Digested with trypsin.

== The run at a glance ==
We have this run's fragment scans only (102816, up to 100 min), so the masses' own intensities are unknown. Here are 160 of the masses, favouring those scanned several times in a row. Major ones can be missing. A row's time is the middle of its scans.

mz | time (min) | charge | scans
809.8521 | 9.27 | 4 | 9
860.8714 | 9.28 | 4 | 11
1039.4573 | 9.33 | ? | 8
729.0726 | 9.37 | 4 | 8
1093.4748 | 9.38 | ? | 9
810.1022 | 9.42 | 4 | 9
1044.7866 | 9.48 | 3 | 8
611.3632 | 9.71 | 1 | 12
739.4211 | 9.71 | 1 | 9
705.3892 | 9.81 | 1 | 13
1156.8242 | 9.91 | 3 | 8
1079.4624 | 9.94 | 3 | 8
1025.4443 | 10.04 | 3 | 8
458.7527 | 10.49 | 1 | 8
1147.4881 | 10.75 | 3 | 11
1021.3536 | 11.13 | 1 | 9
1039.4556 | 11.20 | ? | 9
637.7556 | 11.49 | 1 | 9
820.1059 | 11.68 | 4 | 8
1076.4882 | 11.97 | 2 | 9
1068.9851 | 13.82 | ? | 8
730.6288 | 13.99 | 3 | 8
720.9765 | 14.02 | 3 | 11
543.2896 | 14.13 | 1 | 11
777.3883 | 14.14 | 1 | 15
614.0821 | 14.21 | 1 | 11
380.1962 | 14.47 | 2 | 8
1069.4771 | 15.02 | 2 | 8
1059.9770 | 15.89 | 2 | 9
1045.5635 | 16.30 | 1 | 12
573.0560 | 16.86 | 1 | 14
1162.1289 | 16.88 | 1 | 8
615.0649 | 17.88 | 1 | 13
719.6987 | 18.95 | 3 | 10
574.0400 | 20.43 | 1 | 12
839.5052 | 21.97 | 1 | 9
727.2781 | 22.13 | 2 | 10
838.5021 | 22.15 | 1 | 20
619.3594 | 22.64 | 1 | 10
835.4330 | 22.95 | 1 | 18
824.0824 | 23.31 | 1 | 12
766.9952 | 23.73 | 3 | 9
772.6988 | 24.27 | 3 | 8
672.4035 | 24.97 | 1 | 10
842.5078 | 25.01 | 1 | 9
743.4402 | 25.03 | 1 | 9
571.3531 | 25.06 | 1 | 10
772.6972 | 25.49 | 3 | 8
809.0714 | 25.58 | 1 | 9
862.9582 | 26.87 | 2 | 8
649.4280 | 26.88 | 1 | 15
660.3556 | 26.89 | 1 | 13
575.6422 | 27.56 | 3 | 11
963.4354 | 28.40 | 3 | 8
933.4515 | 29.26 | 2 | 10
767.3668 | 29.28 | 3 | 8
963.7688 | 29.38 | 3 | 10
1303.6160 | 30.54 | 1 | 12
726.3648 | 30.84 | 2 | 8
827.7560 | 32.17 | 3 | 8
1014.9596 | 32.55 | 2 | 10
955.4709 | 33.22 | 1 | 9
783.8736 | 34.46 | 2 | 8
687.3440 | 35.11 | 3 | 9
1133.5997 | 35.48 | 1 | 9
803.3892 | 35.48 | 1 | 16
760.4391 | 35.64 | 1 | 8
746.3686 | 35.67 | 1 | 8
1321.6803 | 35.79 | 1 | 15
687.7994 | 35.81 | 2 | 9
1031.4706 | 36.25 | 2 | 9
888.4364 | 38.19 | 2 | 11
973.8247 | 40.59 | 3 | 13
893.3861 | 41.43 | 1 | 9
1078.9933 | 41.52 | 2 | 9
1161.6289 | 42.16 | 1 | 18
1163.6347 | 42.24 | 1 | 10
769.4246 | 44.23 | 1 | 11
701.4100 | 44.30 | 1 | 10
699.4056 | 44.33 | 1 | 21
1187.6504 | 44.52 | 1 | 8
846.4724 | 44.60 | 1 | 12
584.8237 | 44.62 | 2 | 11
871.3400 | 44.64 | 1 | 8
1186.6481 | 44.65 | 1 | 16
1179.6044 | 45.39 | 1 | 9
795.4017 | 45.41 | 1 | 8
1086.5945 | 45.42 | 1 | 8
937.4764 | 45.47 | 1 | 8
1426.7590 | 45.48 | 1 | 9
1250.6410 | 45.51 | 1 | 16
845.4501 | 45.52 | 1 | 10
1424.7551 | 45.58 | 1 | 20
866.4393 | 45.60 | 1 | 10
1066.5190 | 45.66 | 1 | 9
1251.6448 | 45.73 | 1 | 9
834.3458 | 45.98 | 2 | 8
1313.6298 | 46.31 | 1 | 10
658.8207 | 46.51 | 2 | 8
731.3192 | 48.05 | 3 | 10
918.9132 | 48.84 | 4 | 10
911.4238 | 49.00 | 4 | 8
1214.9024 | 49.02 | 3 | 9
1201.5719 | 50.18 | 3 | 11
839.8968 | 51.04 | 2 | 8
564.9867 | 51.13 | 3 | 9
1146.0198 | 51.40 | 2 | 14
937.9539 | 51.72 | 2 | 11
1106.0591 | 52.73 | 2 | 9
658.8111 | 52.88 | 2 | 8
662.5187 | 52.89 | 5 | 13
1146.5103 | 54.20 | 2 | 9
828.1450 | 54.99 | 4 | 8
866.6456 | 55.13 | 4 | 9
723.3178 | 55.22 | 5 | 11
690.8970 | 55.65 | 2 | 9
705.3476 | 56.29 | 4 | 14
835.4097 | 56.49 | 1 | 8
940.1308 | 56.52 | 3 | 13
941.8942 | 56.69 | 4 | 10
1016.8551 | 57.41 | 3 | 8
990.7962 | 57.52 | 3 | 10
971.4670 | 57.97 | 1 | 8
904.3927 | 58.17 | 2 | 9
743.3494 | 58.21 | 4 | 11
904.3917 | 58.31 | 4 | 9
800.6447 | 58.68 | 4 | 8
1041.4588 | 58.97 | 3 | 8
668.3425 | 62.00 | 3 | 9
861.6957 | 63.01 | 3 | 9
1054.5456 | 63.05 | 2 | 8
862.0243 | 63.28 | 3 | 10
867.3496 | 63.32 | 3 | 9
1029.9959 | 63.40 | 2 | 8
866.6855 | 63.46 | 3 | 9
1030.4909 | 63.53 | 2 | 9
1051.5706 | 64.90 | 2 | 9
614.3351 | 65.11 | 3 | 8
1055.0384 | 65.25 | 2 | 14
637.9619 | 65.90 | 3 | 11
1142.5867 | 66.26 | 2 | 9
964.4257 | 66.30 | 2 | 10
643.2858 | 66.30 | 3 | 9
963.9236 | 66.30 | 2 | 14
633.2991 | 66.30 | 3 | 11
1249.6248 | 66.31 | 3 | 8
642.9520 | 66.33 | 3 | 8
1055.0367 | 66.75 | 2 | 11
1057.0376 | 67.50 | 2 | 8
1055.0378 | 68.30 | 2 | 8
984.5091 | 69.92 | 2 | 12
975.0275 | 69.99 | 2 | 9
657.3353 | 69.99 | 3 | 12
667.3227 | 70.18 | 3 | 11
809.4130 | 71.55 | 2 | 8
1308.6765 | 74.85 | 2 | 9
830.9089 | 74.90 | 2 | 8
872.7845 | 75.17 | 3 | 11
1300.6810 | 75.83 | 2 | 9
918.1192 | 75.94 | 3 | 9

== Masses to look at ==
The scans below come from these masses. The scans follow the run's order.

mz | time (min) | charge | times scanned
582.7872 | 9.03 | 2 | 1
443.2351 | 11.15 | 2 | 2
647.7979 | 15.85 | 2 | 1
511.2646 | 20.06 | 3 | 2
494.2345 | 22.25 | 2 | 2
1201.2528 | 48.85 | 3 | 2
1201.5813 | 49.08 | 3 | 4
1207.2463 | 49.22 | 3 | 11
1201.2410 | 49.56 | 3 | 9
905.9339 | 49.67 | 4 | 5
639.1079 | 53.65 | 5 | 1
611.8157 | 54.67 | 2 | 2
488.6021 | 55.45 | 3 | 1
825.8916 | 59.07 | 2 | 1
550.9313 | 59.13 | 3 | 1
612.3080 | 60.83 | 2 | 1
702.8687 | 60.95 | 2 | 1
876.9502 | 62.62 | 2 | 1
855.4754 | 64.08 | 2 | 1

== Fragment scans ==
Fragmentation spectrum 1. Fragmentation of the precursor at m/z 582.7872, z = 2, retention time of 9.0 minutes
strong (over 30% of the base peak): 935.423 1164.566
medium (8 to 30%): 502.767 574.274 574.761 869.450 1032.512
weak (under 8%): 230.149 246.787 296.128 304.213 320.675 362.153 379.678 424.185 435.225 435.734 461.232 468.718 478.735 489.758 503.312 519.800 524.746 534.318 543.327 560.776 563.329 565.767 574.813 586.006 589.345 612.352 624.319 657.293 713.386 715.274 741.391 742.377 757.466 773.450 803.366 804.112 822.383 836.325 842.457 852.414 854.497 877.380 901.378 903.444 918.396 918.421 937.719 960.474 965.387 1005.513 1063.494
Annotated peaks: y2 +YN (296.128), y3 +Q (424.185), y7 (935.423), b2 +TK (230.149), b5 +PRE (612.352), b6 +E (741.391), b7 +Q (869.450), b7++ (435.225), b8 +Y (1032.512), y7-NH3 (918.396), b7-NH3 (852.414), p-NH3++ (574.274), p (1164.566), internal PREEQY (803.366)
Possible peptides:
1) TKPREEQYN: 95%

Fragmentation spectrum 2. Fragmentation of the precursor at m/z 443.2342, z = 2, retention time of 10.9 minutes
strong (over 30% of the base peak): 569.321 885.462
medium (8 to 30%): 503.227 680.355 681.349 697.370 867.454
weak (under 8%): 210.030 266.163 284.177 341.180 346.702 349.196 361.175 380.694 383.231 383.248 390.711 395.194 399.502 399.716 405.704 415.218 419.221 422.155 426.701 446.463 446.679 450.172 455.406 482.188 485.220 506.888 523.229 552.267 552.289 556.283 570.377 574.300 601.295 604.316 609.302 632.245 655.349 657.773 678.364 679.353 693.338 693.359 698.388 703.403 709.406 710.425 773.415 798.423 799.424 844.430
Annotated peaks: y2 +HK (284.177), y4 +WV (569.321), y5 +Q (697.370), y5++ (349.196), y6 +T (798.423), y6++ (399.716), b4 (503.227), y2-H2O (266.163), y4-NH3 (552.289), y5-NH3 (680.355), y6-H2O++ (390.711), b4-H2O (485.220), b6-H2O++ (361.175), p (885.462)
Possible peptides:
1) STQWVHK: 98%

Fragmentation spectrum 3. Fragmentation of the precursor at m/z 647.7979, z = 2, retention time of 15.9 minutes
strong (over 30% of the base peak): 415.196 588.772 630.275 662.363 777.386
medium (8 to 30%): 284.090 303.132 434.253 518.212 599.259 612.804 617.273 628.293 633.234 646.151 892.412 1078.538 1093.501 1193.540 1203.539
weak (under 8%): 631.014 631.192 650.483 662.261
Annotated peaks: y5 (662.363), y6 +D (777.386), y7 +D (892.412), y10 +TEA (1193.540), b5 (518.212), b6 +D (633.234)
Possible peptides:
1) TTEADDPFKDR: 90%

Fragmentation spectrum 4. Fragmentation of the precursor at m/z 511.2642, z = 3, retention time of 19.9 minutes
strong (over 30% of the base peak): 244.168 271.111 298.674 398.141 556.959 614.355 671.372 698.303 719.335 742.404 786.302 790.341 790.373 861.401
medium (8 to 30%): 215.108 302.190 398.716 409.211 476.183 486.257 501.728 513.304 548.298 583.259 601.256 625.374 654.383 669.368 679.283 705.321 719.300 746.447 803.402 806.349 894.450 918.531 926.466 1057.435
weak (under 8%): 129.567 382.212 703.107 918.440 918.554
Annotated peaks: y2 +PK (244.168), y7 (719.335), y8 +A (790.373), y9 +A (861.401), y10 +G (918.440), b5 (513.304), b6 +T (614.355), b7 +G (671.372), b8 +A (742.404), y11-NH3++ (501.728), b4-H2O (382.212), b6-H2O++ (298.674), b9-NH3++ (398.716)
Possible peptides:
1) KAAEITGAAESAMGPK: 90%

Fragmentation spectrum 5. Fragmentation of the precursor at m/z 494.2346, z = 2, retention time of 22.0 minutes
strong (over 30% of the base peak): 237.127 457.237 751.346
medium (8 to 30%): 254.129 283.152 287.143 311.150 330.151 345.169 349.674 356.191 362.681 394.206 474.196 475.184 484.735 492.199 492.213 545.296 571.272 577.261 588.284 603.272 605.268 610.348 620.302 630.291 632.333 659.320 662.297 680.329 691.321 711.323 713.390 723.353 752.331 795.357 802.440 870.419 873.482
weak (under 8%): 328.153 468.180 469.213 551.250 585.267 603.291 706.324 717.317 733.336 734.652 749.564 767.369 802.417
Annotated peaks: y2 +FA (237.127), b5 (588.284), b6 +Y (751.346), b6-H2O (733.336), a6 (723.353), internal KQAE (457.237)
Possible peptides:
1) MKQAEYFA: 70%

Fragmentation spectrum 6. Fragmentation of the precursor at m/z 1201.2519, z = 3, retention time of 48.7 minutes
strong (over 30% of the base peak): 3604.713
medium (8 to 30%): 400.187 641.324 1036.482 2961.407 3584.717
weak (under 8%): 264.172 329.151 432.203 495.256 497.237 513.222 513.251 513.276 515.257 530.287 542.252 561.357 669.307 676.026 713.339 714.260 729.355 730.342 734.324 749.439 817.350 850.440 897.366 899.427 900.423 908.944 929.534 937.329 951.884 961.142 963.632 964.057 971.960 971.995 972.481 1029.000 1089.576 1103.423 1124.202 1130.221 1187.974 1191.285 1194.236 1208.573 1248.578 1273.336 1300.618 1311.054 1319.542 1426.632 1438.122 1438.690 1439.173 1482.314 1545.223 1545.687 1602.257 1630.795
Annotated peaks: -
Possible peptides: no peptide assigned

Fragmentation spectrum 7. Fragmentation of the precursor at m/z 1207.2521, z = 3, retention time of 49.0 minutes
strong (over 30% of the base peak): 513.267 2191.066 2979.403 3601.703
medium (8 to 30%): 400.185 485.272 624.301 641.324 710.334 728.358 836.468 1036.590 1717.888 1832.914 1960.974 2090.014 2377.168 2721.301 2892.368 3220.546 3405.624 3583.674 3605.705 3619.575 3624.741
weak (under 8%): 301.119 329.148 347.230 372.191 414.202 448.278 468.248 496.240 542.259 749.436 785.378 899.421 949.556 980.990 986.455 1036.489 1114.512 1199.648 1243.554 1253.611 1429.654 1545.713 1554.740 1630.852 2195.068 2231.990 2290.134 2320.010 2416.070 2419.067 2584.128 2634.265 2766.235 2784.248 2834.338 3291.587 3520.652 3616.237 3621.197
Annotated peaks: y3 +LSK (347.230), y4 +T (448.278), y7 +STL (749.436), y8 +S (836.468), y9 +L (949.556), y10 +S (1036.590), y11 +Y (1199.648), y15 (1630.852), y16 +S (1717.888), y17 +D (1832.914), y18 +Q (1960.974), y18++ (980.990), y19 +E (2090.014), y20 +T (2191.066), y21 +V (2290.134), y22 +S (2377.168), y23++ +E (1253.611), y24 +Q (2634.265), y25 +S (2721.301), y27 +GN (2892.368), y28 +S (2979.403), y30 +LQ (3220.546), y31 +A (3291.587), y32 +N (3405.624), y33 +D (3520.652), b3 +VDN (329.148), b4 +A (400.185), b5 +L (513.267), b6 +Q (641.324), b7 +S (728.358), b8 +G (785.378), b9 +N (899.421), b10 +S (986.455), b11 +Q (1114.512), b12 +E (1243.554), b14 +SV (1429.654), b22 (2320.010), b24 +TY (2584.128), b26 +SL (2784.248), y29-NH3++ (1545.713), b5-NH3 (496.240), b6-NH3 (624.301), b26-H2O (2766.235), a4 (372.191), a5 (485.272), internal DNAL (414.202)
Possible peptides:
1) VDNALQSGNSQESVTEQDSKDSTYSLSSTLTLSK: 99%

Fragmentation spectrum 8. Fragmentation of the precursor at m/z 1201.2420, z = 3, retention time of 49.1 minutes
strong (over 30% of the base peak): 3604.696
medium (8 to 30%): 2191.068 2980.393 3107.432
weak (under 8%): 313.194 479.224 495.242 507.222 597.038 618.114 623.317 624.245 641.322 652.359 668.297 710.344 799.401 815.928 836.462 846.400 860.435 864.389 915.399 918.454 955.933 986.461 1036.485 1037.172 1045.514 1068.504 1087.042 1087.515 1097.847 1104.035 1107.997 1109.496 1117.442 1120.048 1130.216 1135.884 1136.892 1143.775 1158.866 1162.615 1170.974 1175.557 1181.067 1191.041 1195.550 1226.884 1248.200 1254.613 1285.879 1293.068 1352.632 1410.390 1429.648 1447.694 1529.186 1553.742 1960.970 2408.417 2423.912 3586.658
Annotated peaks: y8 (836.462), y15++ (815.928), y18 +QDS (1960.970), y19++ +E (1045.514), y20++ +T[-18.0106] (1087.042), b6 (641.322), b10 (986.461), b14 (1429.648), b21++ (1107.997), y19-H2O++ (1036.485), b6-H2O (623.317), b7-H2O (710.344), p-NH3+++ (1195.550)
Possible peptides:
1) VDNALQSGNSQESVT[-18.0106]EQDSKDSTYSLSSTLTLSK: 10%
2) VD[-18.0106]NALQSGNSQESVTEQDSKDSTYSLSSTLTLSK: 10%
3) VDNALQS[-18.0106]GNSQESVTEQDSKDSTYSLSSTLTLSK: 5%
The fragments leave the site open.

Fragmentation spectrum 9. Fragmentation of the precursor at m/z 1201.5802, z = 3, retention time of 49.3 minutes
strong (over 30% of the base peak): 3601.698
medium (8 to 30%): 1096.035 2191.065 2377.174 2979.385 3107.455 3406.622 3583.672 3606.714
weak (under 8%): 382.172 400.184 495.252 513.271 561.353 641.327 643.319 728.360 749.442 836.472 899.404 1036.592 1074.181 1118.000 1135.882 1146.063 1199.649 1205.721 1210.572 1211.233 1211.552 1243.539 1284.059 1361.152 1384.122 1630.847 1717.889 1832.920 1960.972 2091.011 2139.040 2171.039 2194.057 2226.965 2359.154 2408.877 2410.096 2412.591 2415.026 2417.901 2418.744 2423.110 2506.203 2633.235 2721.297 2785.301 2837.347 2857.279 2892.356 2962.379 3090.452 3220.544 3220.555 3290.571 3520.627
Annotated peaks: y7 (749.442), y8 +S (836.472), y10 +SL (1036.592), y11 +Y (1199.649), y15 (1630.847), y16 +S (1717.889), y17 +D (1832.920), y18 +Q (1960.972), y20 +TE (2191.065), y20++ (1096.035), y22 +SV (2377.174), y23 +E (2506.203), y25 +SQ (2721.297), y25++ (1361.152), y28 +SGN[-17.0265] (2962.379), y29 +Q (3090.452), b4 (400.184), b5 +L (513.271), b6 +Q (641.327), b7 +S (728.360), b24++ (1284.059), b26++ +SL (1384.122), y22-H2O (2359.154), b4-H2O (382.172), b5-H2O (495.252)
Possible peptides:
1) VDNALQSGN[-17.0265]SQESVTEQDSKDSTYSLSSTLTLSK: 35%

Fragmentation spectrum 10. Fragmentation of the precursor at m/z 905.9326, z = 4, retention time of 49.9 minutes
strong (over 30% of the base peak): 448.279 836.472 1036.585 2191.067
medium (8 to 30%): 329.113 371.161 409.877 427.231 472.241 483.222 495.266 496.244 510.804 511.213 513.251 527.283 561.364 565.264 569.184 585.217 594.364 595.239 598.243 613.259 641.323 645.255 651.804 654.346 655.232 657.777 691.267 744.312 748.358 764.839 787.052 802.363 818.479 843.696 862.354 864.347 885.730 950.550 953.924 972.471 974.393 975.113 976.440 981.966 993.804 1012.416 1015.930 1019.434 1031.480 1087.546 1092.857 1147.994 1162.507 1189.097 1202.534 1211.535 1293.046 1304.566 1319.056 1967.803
Annotated peaks: y4 (448.279), y5 +L (561.364), y8 +SST (836.472), y10 +SL (1036.585), y20 (2191.067), y22++ +SV (1189.097), b6 (641.323), b23++ (1211.535), b24++ +Y (1293.046), y18-NH3++ (972.471), b5-H2O (495.266), b5-NH3 (496.244), b23-H2O++ (1202.534), internal NALQ (427.231)
Possible peptides:
1) VDNALQSGN[+0.9840]SQESVTEQDSKDSTYSLSSTLTLSK: 25%
2) VDNALQSGNSQESVTEQDSKDSTYSLSSTLTLSK via the M+1 peak: 20%
3) VDNALQSGNSQ[+0.9840]ESVTEQDSKDSTYSLSSTLTLSK: 10%

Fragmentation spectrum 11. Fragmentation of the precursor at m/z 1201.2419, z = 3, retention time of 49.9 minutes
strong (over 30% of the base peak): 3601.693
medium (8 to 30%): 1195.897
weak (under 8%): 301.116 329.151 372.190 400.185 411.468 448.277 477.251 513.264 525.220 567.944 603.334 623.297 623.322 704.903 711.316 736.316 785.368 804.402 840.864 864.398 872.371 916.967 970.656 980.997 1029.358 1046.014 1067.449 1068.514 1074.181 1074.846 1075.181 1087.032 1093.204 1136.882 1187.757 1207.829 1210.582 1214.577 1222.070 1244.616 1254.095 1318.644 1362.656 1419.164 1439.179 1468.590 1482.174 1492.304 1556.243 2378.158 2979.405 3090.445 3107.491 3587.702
Annotated peaks: y4 (448.277), y17++ (916.967), y18++ +Q (980.997), y20++ +T[-18.0106]E (1087.032), y23++ +ESV (1244.616), b3 +VDN (329.151), b4 +A (400.185), b5 +L (513.264), b8 +QSG (785.368), b6-H2O (623.322), a4 (372.190)
Possible peptides:
1) VDNALQSGNSQESVT[-18.0106]EQDSKDSTYSLSSTLTLSK: 20%
2) VDNALQSGNSQESVTE[-18.0106]QDSKDSTYSLSSTLTLSK: 10%
The fragments leave the site open.

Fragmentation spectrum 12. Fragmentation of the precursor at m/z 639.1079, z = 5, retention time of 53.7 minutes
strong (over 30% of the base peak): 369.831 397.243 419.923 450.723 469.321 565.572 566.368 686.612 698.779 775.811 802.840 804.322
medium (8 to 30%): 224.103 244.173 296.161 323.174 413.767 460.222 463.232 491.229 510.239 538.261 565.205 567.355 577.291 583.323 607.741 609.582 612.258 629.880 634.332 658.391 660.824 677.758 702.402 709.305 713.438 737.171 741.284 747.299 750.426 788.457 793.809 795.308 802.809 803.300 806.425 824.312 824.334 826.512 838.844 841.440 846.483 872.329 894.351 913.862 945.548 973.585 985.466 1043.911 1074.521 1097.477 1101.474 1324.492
Annotated peaks: -
Possible peptides: unassigned

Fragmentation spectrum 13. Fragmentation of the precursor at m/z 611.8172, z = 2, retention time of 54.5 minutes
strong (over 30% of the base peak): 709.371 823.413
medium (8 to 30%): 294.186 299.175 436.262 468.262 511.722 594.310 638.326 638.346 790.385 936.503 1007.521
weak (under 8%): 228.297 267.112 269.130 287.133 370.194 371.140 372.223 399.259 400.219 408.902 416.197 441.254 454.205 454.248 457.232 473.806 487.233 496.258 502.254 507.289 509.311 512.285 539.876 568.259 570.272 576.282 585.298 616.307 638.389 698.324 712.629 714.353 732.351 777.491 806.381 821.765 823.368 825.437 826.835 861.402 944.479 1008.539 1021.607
Annotated peaks: y2 +FK (294.186), y4 +AA (436.262), y5 +A (507.289), y6 +M (638.326), y7 +A (709.371), y8 +N (823.413), y9 +L (936.503), y10 +A (1007.521), b4 (287.133), b5 +L (400.219), b7 +NA (585.298), y8-NH3 (806.381), b6-H2O (496.258), b8-H2O (698.324), a5 (372.223)
Possible peptides:
1) AGSALNAMAAAFK: 99%

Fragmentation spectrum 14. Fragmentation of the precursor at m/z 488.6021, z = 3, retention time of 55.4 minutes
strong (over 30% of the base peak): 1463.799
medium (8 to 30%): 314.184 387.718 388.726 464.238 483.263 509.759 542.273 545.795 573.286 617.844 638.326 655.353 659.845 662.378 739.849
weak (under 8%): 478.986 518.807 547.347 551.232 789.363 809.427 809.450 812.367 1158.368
Annotated peaks: y5 (547.347), y6 +D (662.378), y7 +F (809.450), b4 (542.273), b5 +L (655.353), b8++ +FDT (509.759), y11-NH3++ (659.845), b5-NH3 (638.326), p (1463.799)
Possible peptides:
1) KEFHLFDTVLSK: 90%

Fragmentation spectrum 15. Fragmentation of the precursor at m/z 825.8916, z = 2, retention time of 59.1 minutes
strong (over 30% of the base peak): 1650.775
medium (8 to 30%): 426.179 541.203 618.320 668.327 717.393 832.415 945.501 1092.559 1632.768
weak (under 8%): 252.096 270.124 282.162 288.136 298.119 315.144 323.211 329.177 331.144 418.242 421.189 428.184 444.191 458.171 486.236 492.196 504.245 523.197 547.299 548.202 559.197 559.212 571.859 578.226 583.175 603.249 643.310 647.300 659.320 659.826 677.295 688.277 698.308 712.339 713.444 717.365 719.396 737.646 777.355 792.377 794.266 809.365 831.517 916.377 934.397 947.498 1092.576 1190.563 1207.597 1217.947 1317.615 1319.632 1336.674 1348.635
Annotated peaks: y3 +KDR (418.242), y5 +AE (618.320), y6 +V (717.393), y7 +D (832.415), y8 +L (945.501), y9 +F (1092.576), y10 +D (1207.597), y11++ +Q (668.327), b3 +EWQ (444.191), b4 +D (559.212), b7 +FLD (934.397), y10-NH3 (1190.563), y11-H2O++ (659.320), y11-NH3++ (659.826), b2-H2O (298.119), b3-H2O (426.179), b4-H2O (541.203), b5-H2O (688.277), b7-H2O (916.377), a2 (288.136), p (1650.775), internal QDFL (504.245)
Possible peptides:
1) EWQDFLDVAEKDR: 99%

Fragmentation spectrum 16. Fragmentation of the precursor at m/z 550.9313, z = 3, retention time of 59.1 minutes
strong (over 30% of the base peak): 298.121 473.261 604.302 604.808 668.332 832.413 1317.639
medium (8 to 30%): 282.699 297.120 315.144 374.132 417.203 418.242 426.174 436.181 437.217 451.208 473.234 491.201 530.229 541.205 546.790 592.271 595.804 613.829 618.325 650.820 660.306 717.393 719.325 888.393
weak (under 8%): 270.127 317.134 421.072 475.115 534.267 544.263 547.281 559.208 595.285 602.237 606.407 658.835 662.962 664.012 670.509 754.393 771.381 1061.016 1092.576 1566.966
The same neutral mass as scan 15, at another charge and at about the same time. The peaks in common include scan 15's b4, y3, y5, y6, y7, y9 and y11++.
Annotated peaks: y3 +KDR (418.242), y4 +E (547.281), y5 +A (618.325), y6 +V (717.393), y7 +D (832.413), y8++ +L (473.261), y9 +F (1092.576), y9++ (546.790), y10++ +D (604.302), y11++ +Q (668.332), b4 (559.208), y10-H2O++ (595.285), y11-H2O (1317.639), b2-H2O (298.121), b3-H2O (426.174), b4-H2O (541.205), internal WQ (315.144)
Possible peptides:
1) EWQDFLDVAEKDR: 99%

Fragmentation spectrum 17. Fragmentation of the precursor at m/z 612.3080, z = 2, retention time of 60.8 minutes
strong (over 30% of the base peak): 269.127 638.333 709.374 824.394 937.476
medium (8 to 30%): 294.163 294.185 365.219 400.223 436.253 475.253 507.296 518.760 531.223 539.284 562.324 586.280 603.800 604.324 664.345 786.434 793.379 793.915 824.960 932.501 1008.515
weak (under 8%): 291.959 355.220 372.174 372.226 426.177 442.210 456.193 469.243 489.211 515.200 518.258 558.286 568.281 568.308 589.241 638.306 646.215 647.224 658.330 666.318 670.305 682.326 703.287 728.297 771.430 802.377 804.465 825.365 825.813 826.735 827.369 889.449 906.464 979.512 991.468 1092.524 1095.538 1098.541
Relative to scan 13, this peptide measures about 0.98 Da heavier. The peaks in common include scan 13's b5, y2, y4, y5, y6 and y7. Shifted by that mass: that scan's b7 to 586.280, y8 to 824.394, y9 to 937.476, y10 to 1008.515.
Annotated peaks: y2 +FK (294.185), y3 +A (365.219), y4 +A (436.253), y5 +A (507.296), y6 +M (638.333), y7 +A (709.374), y8 +N[+0.9840] (824.394), y9 +L (937.476), y9++ (469.243), y10 +A (1008.515), y11 +S (1095.538), b5 (400.223), b7 +N[+0.9840]A (586.280), b4-H2O (269.127), b7-H2O (568.281), a5 (372.226), a7 (558.286), p-NH3++ (603.800)
Possible peptides:
1) AGSALN[+0.9840]AMAAAFK: 99%

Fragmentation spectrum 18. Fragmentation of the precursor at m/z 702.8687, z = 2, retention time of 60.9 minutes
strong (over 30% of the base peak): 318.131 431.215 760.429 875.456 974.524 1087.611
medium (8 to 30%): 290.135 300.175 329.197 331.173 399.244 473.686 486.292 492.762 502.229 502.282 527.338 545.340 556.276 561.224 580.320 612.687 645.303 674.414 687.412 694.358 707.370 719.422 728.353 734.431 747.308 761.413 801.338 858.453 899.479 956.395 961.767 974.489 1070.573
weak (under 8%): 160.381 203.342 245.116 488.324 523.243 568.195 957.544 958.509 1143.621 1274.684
Annotated peaks: y4 (488.324), y5 +G (545.340), y7 +SQ (760.429), y8 +D (875.456), y9 +V (974.524), y10 +L (1087.611), b2 +MW (318.131), b3 +L (431.215), b5 +VD (645.303), y10-NH3 (1070.573), a2 (290.135), p-NH3++ (694.358)
Possible peptides:
1) MWLVDSQGLVTR: 99%

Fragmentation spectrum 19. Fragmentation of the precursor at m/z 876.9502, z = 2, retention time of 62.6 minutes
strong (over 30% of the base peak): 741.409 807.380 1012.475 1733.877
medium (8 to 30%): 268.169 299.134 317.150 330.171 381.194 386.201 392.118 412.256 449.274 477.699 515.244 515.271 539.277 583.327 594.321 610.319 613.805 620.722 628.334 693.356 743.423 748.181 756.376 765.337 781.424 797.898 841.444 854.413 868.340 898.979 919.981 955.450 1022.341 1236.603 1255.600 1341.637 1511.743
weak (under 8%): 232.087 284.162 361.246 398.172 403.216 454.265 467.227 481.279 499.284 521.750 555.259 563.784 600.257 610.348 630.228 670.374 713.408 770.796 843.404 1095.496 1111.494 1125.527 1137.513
Annotated peaks: y3 +ITK (361.246), y6 +TAC[+57.0215] (693.356), y8 +FN[+0.9840] (955.450), y9 +G (1012.475), y12 +SEL (1341.637), y14 +GL (1511.743), y14++ (756.376), b5 (412.256), b6 +S (499.284), b7 +E (628.334), b8 +L (741.409), y11-H2O (1236.603), b6-H2O (481.279), b7-H2O (610.319)
Possible peptides:
1) AAVGLSELGFN[+0.9840]TAC[+57.0215]ITK: 98%

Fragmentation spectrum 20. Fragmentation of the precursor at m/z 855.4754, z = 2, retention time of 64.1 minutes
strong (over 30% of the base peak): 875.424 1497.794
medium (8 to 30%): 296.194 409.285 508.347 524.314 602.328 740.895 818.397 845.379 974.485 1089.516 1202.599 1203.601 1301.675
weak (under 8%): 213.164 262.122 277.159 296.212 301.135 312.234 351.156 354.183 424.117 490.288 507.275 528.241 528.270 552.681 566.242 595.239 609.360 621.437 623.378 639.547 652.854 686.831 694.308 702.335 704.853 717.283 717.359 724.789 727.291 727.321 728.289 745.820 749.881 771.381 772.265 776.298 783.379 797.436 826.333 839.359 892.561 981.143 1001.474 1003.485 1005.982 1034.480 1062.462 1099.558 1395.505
Annotated peaks: y5 (602.328), y6 +N[+0.9840] (717.359), y7 +T (818.397), y8 +G (875.424), y9 +V (974.485), y10 +D (1089.516), y11 +I (1202.599), y12 +V (1301.675), y14 +PV (1497.794), b2 +VL (213.164), b4 +PV (409.285), b5 +V (508.347), b6 +I (621.437), b9 +DVG (892.561), y14-NH3++ (740.895), y15-NH3++ (797.436), internal PVVIDV (623.378), y11 iso1 (1203.601)
Possible peptides:
1) VLPVVIDVGTN[+0.9840]NEALR: 98%

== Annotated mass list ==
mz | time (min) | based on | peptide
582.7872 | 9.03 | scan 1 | TKPREEQYN
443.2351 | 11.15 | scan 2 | STQWVHK
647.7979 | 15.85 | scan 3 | TTEADDPFKDR
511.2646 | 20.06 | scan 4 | KAAEITGAAESAMGPK
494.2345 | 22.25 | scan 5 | MKQAEYFA (uncertain)
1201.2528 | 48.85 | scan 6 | unknown
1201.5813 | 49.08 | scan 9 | VDNALQSGN[-17.0265]SQESVTEQDSKDSTYSLSSTLTLSK (only a guess)
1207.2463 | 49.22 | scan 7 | VDNALQSGNSQESVTEQDSKDSTYSLSSTLTLSK
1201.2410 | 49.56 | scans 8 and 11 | VDNALQSGNSQESVT[-18.0106]EQDSKDSTYSLSSTLTLSK (only a guess)
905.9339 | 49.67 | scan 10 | VDNALQSGN[+0.9840]SQESVTEQDSKDSTYSLSSTLTLSK (only a guess)
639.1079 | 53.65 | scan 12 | unknown
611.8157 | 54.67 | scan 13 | AGSALNAMAAAFK
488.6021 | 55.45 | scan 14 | KEFHLFDTVLSK
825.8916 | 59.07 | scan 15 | EWQDFLDVAEKDR
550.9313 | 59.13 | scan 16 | EWQDFLDVAEKDR
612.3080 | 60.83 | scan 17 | AGSALN[+0.9840]AMAAAFK
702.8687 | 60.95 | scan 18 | MWLVDSQGLVTR
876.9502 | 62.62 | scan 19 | AAVGLSELGFN[+0.9840]TAC[+57.0215]ITK
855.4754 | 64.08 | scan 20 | VLPVVIDVGTN[+0.9840]NEALR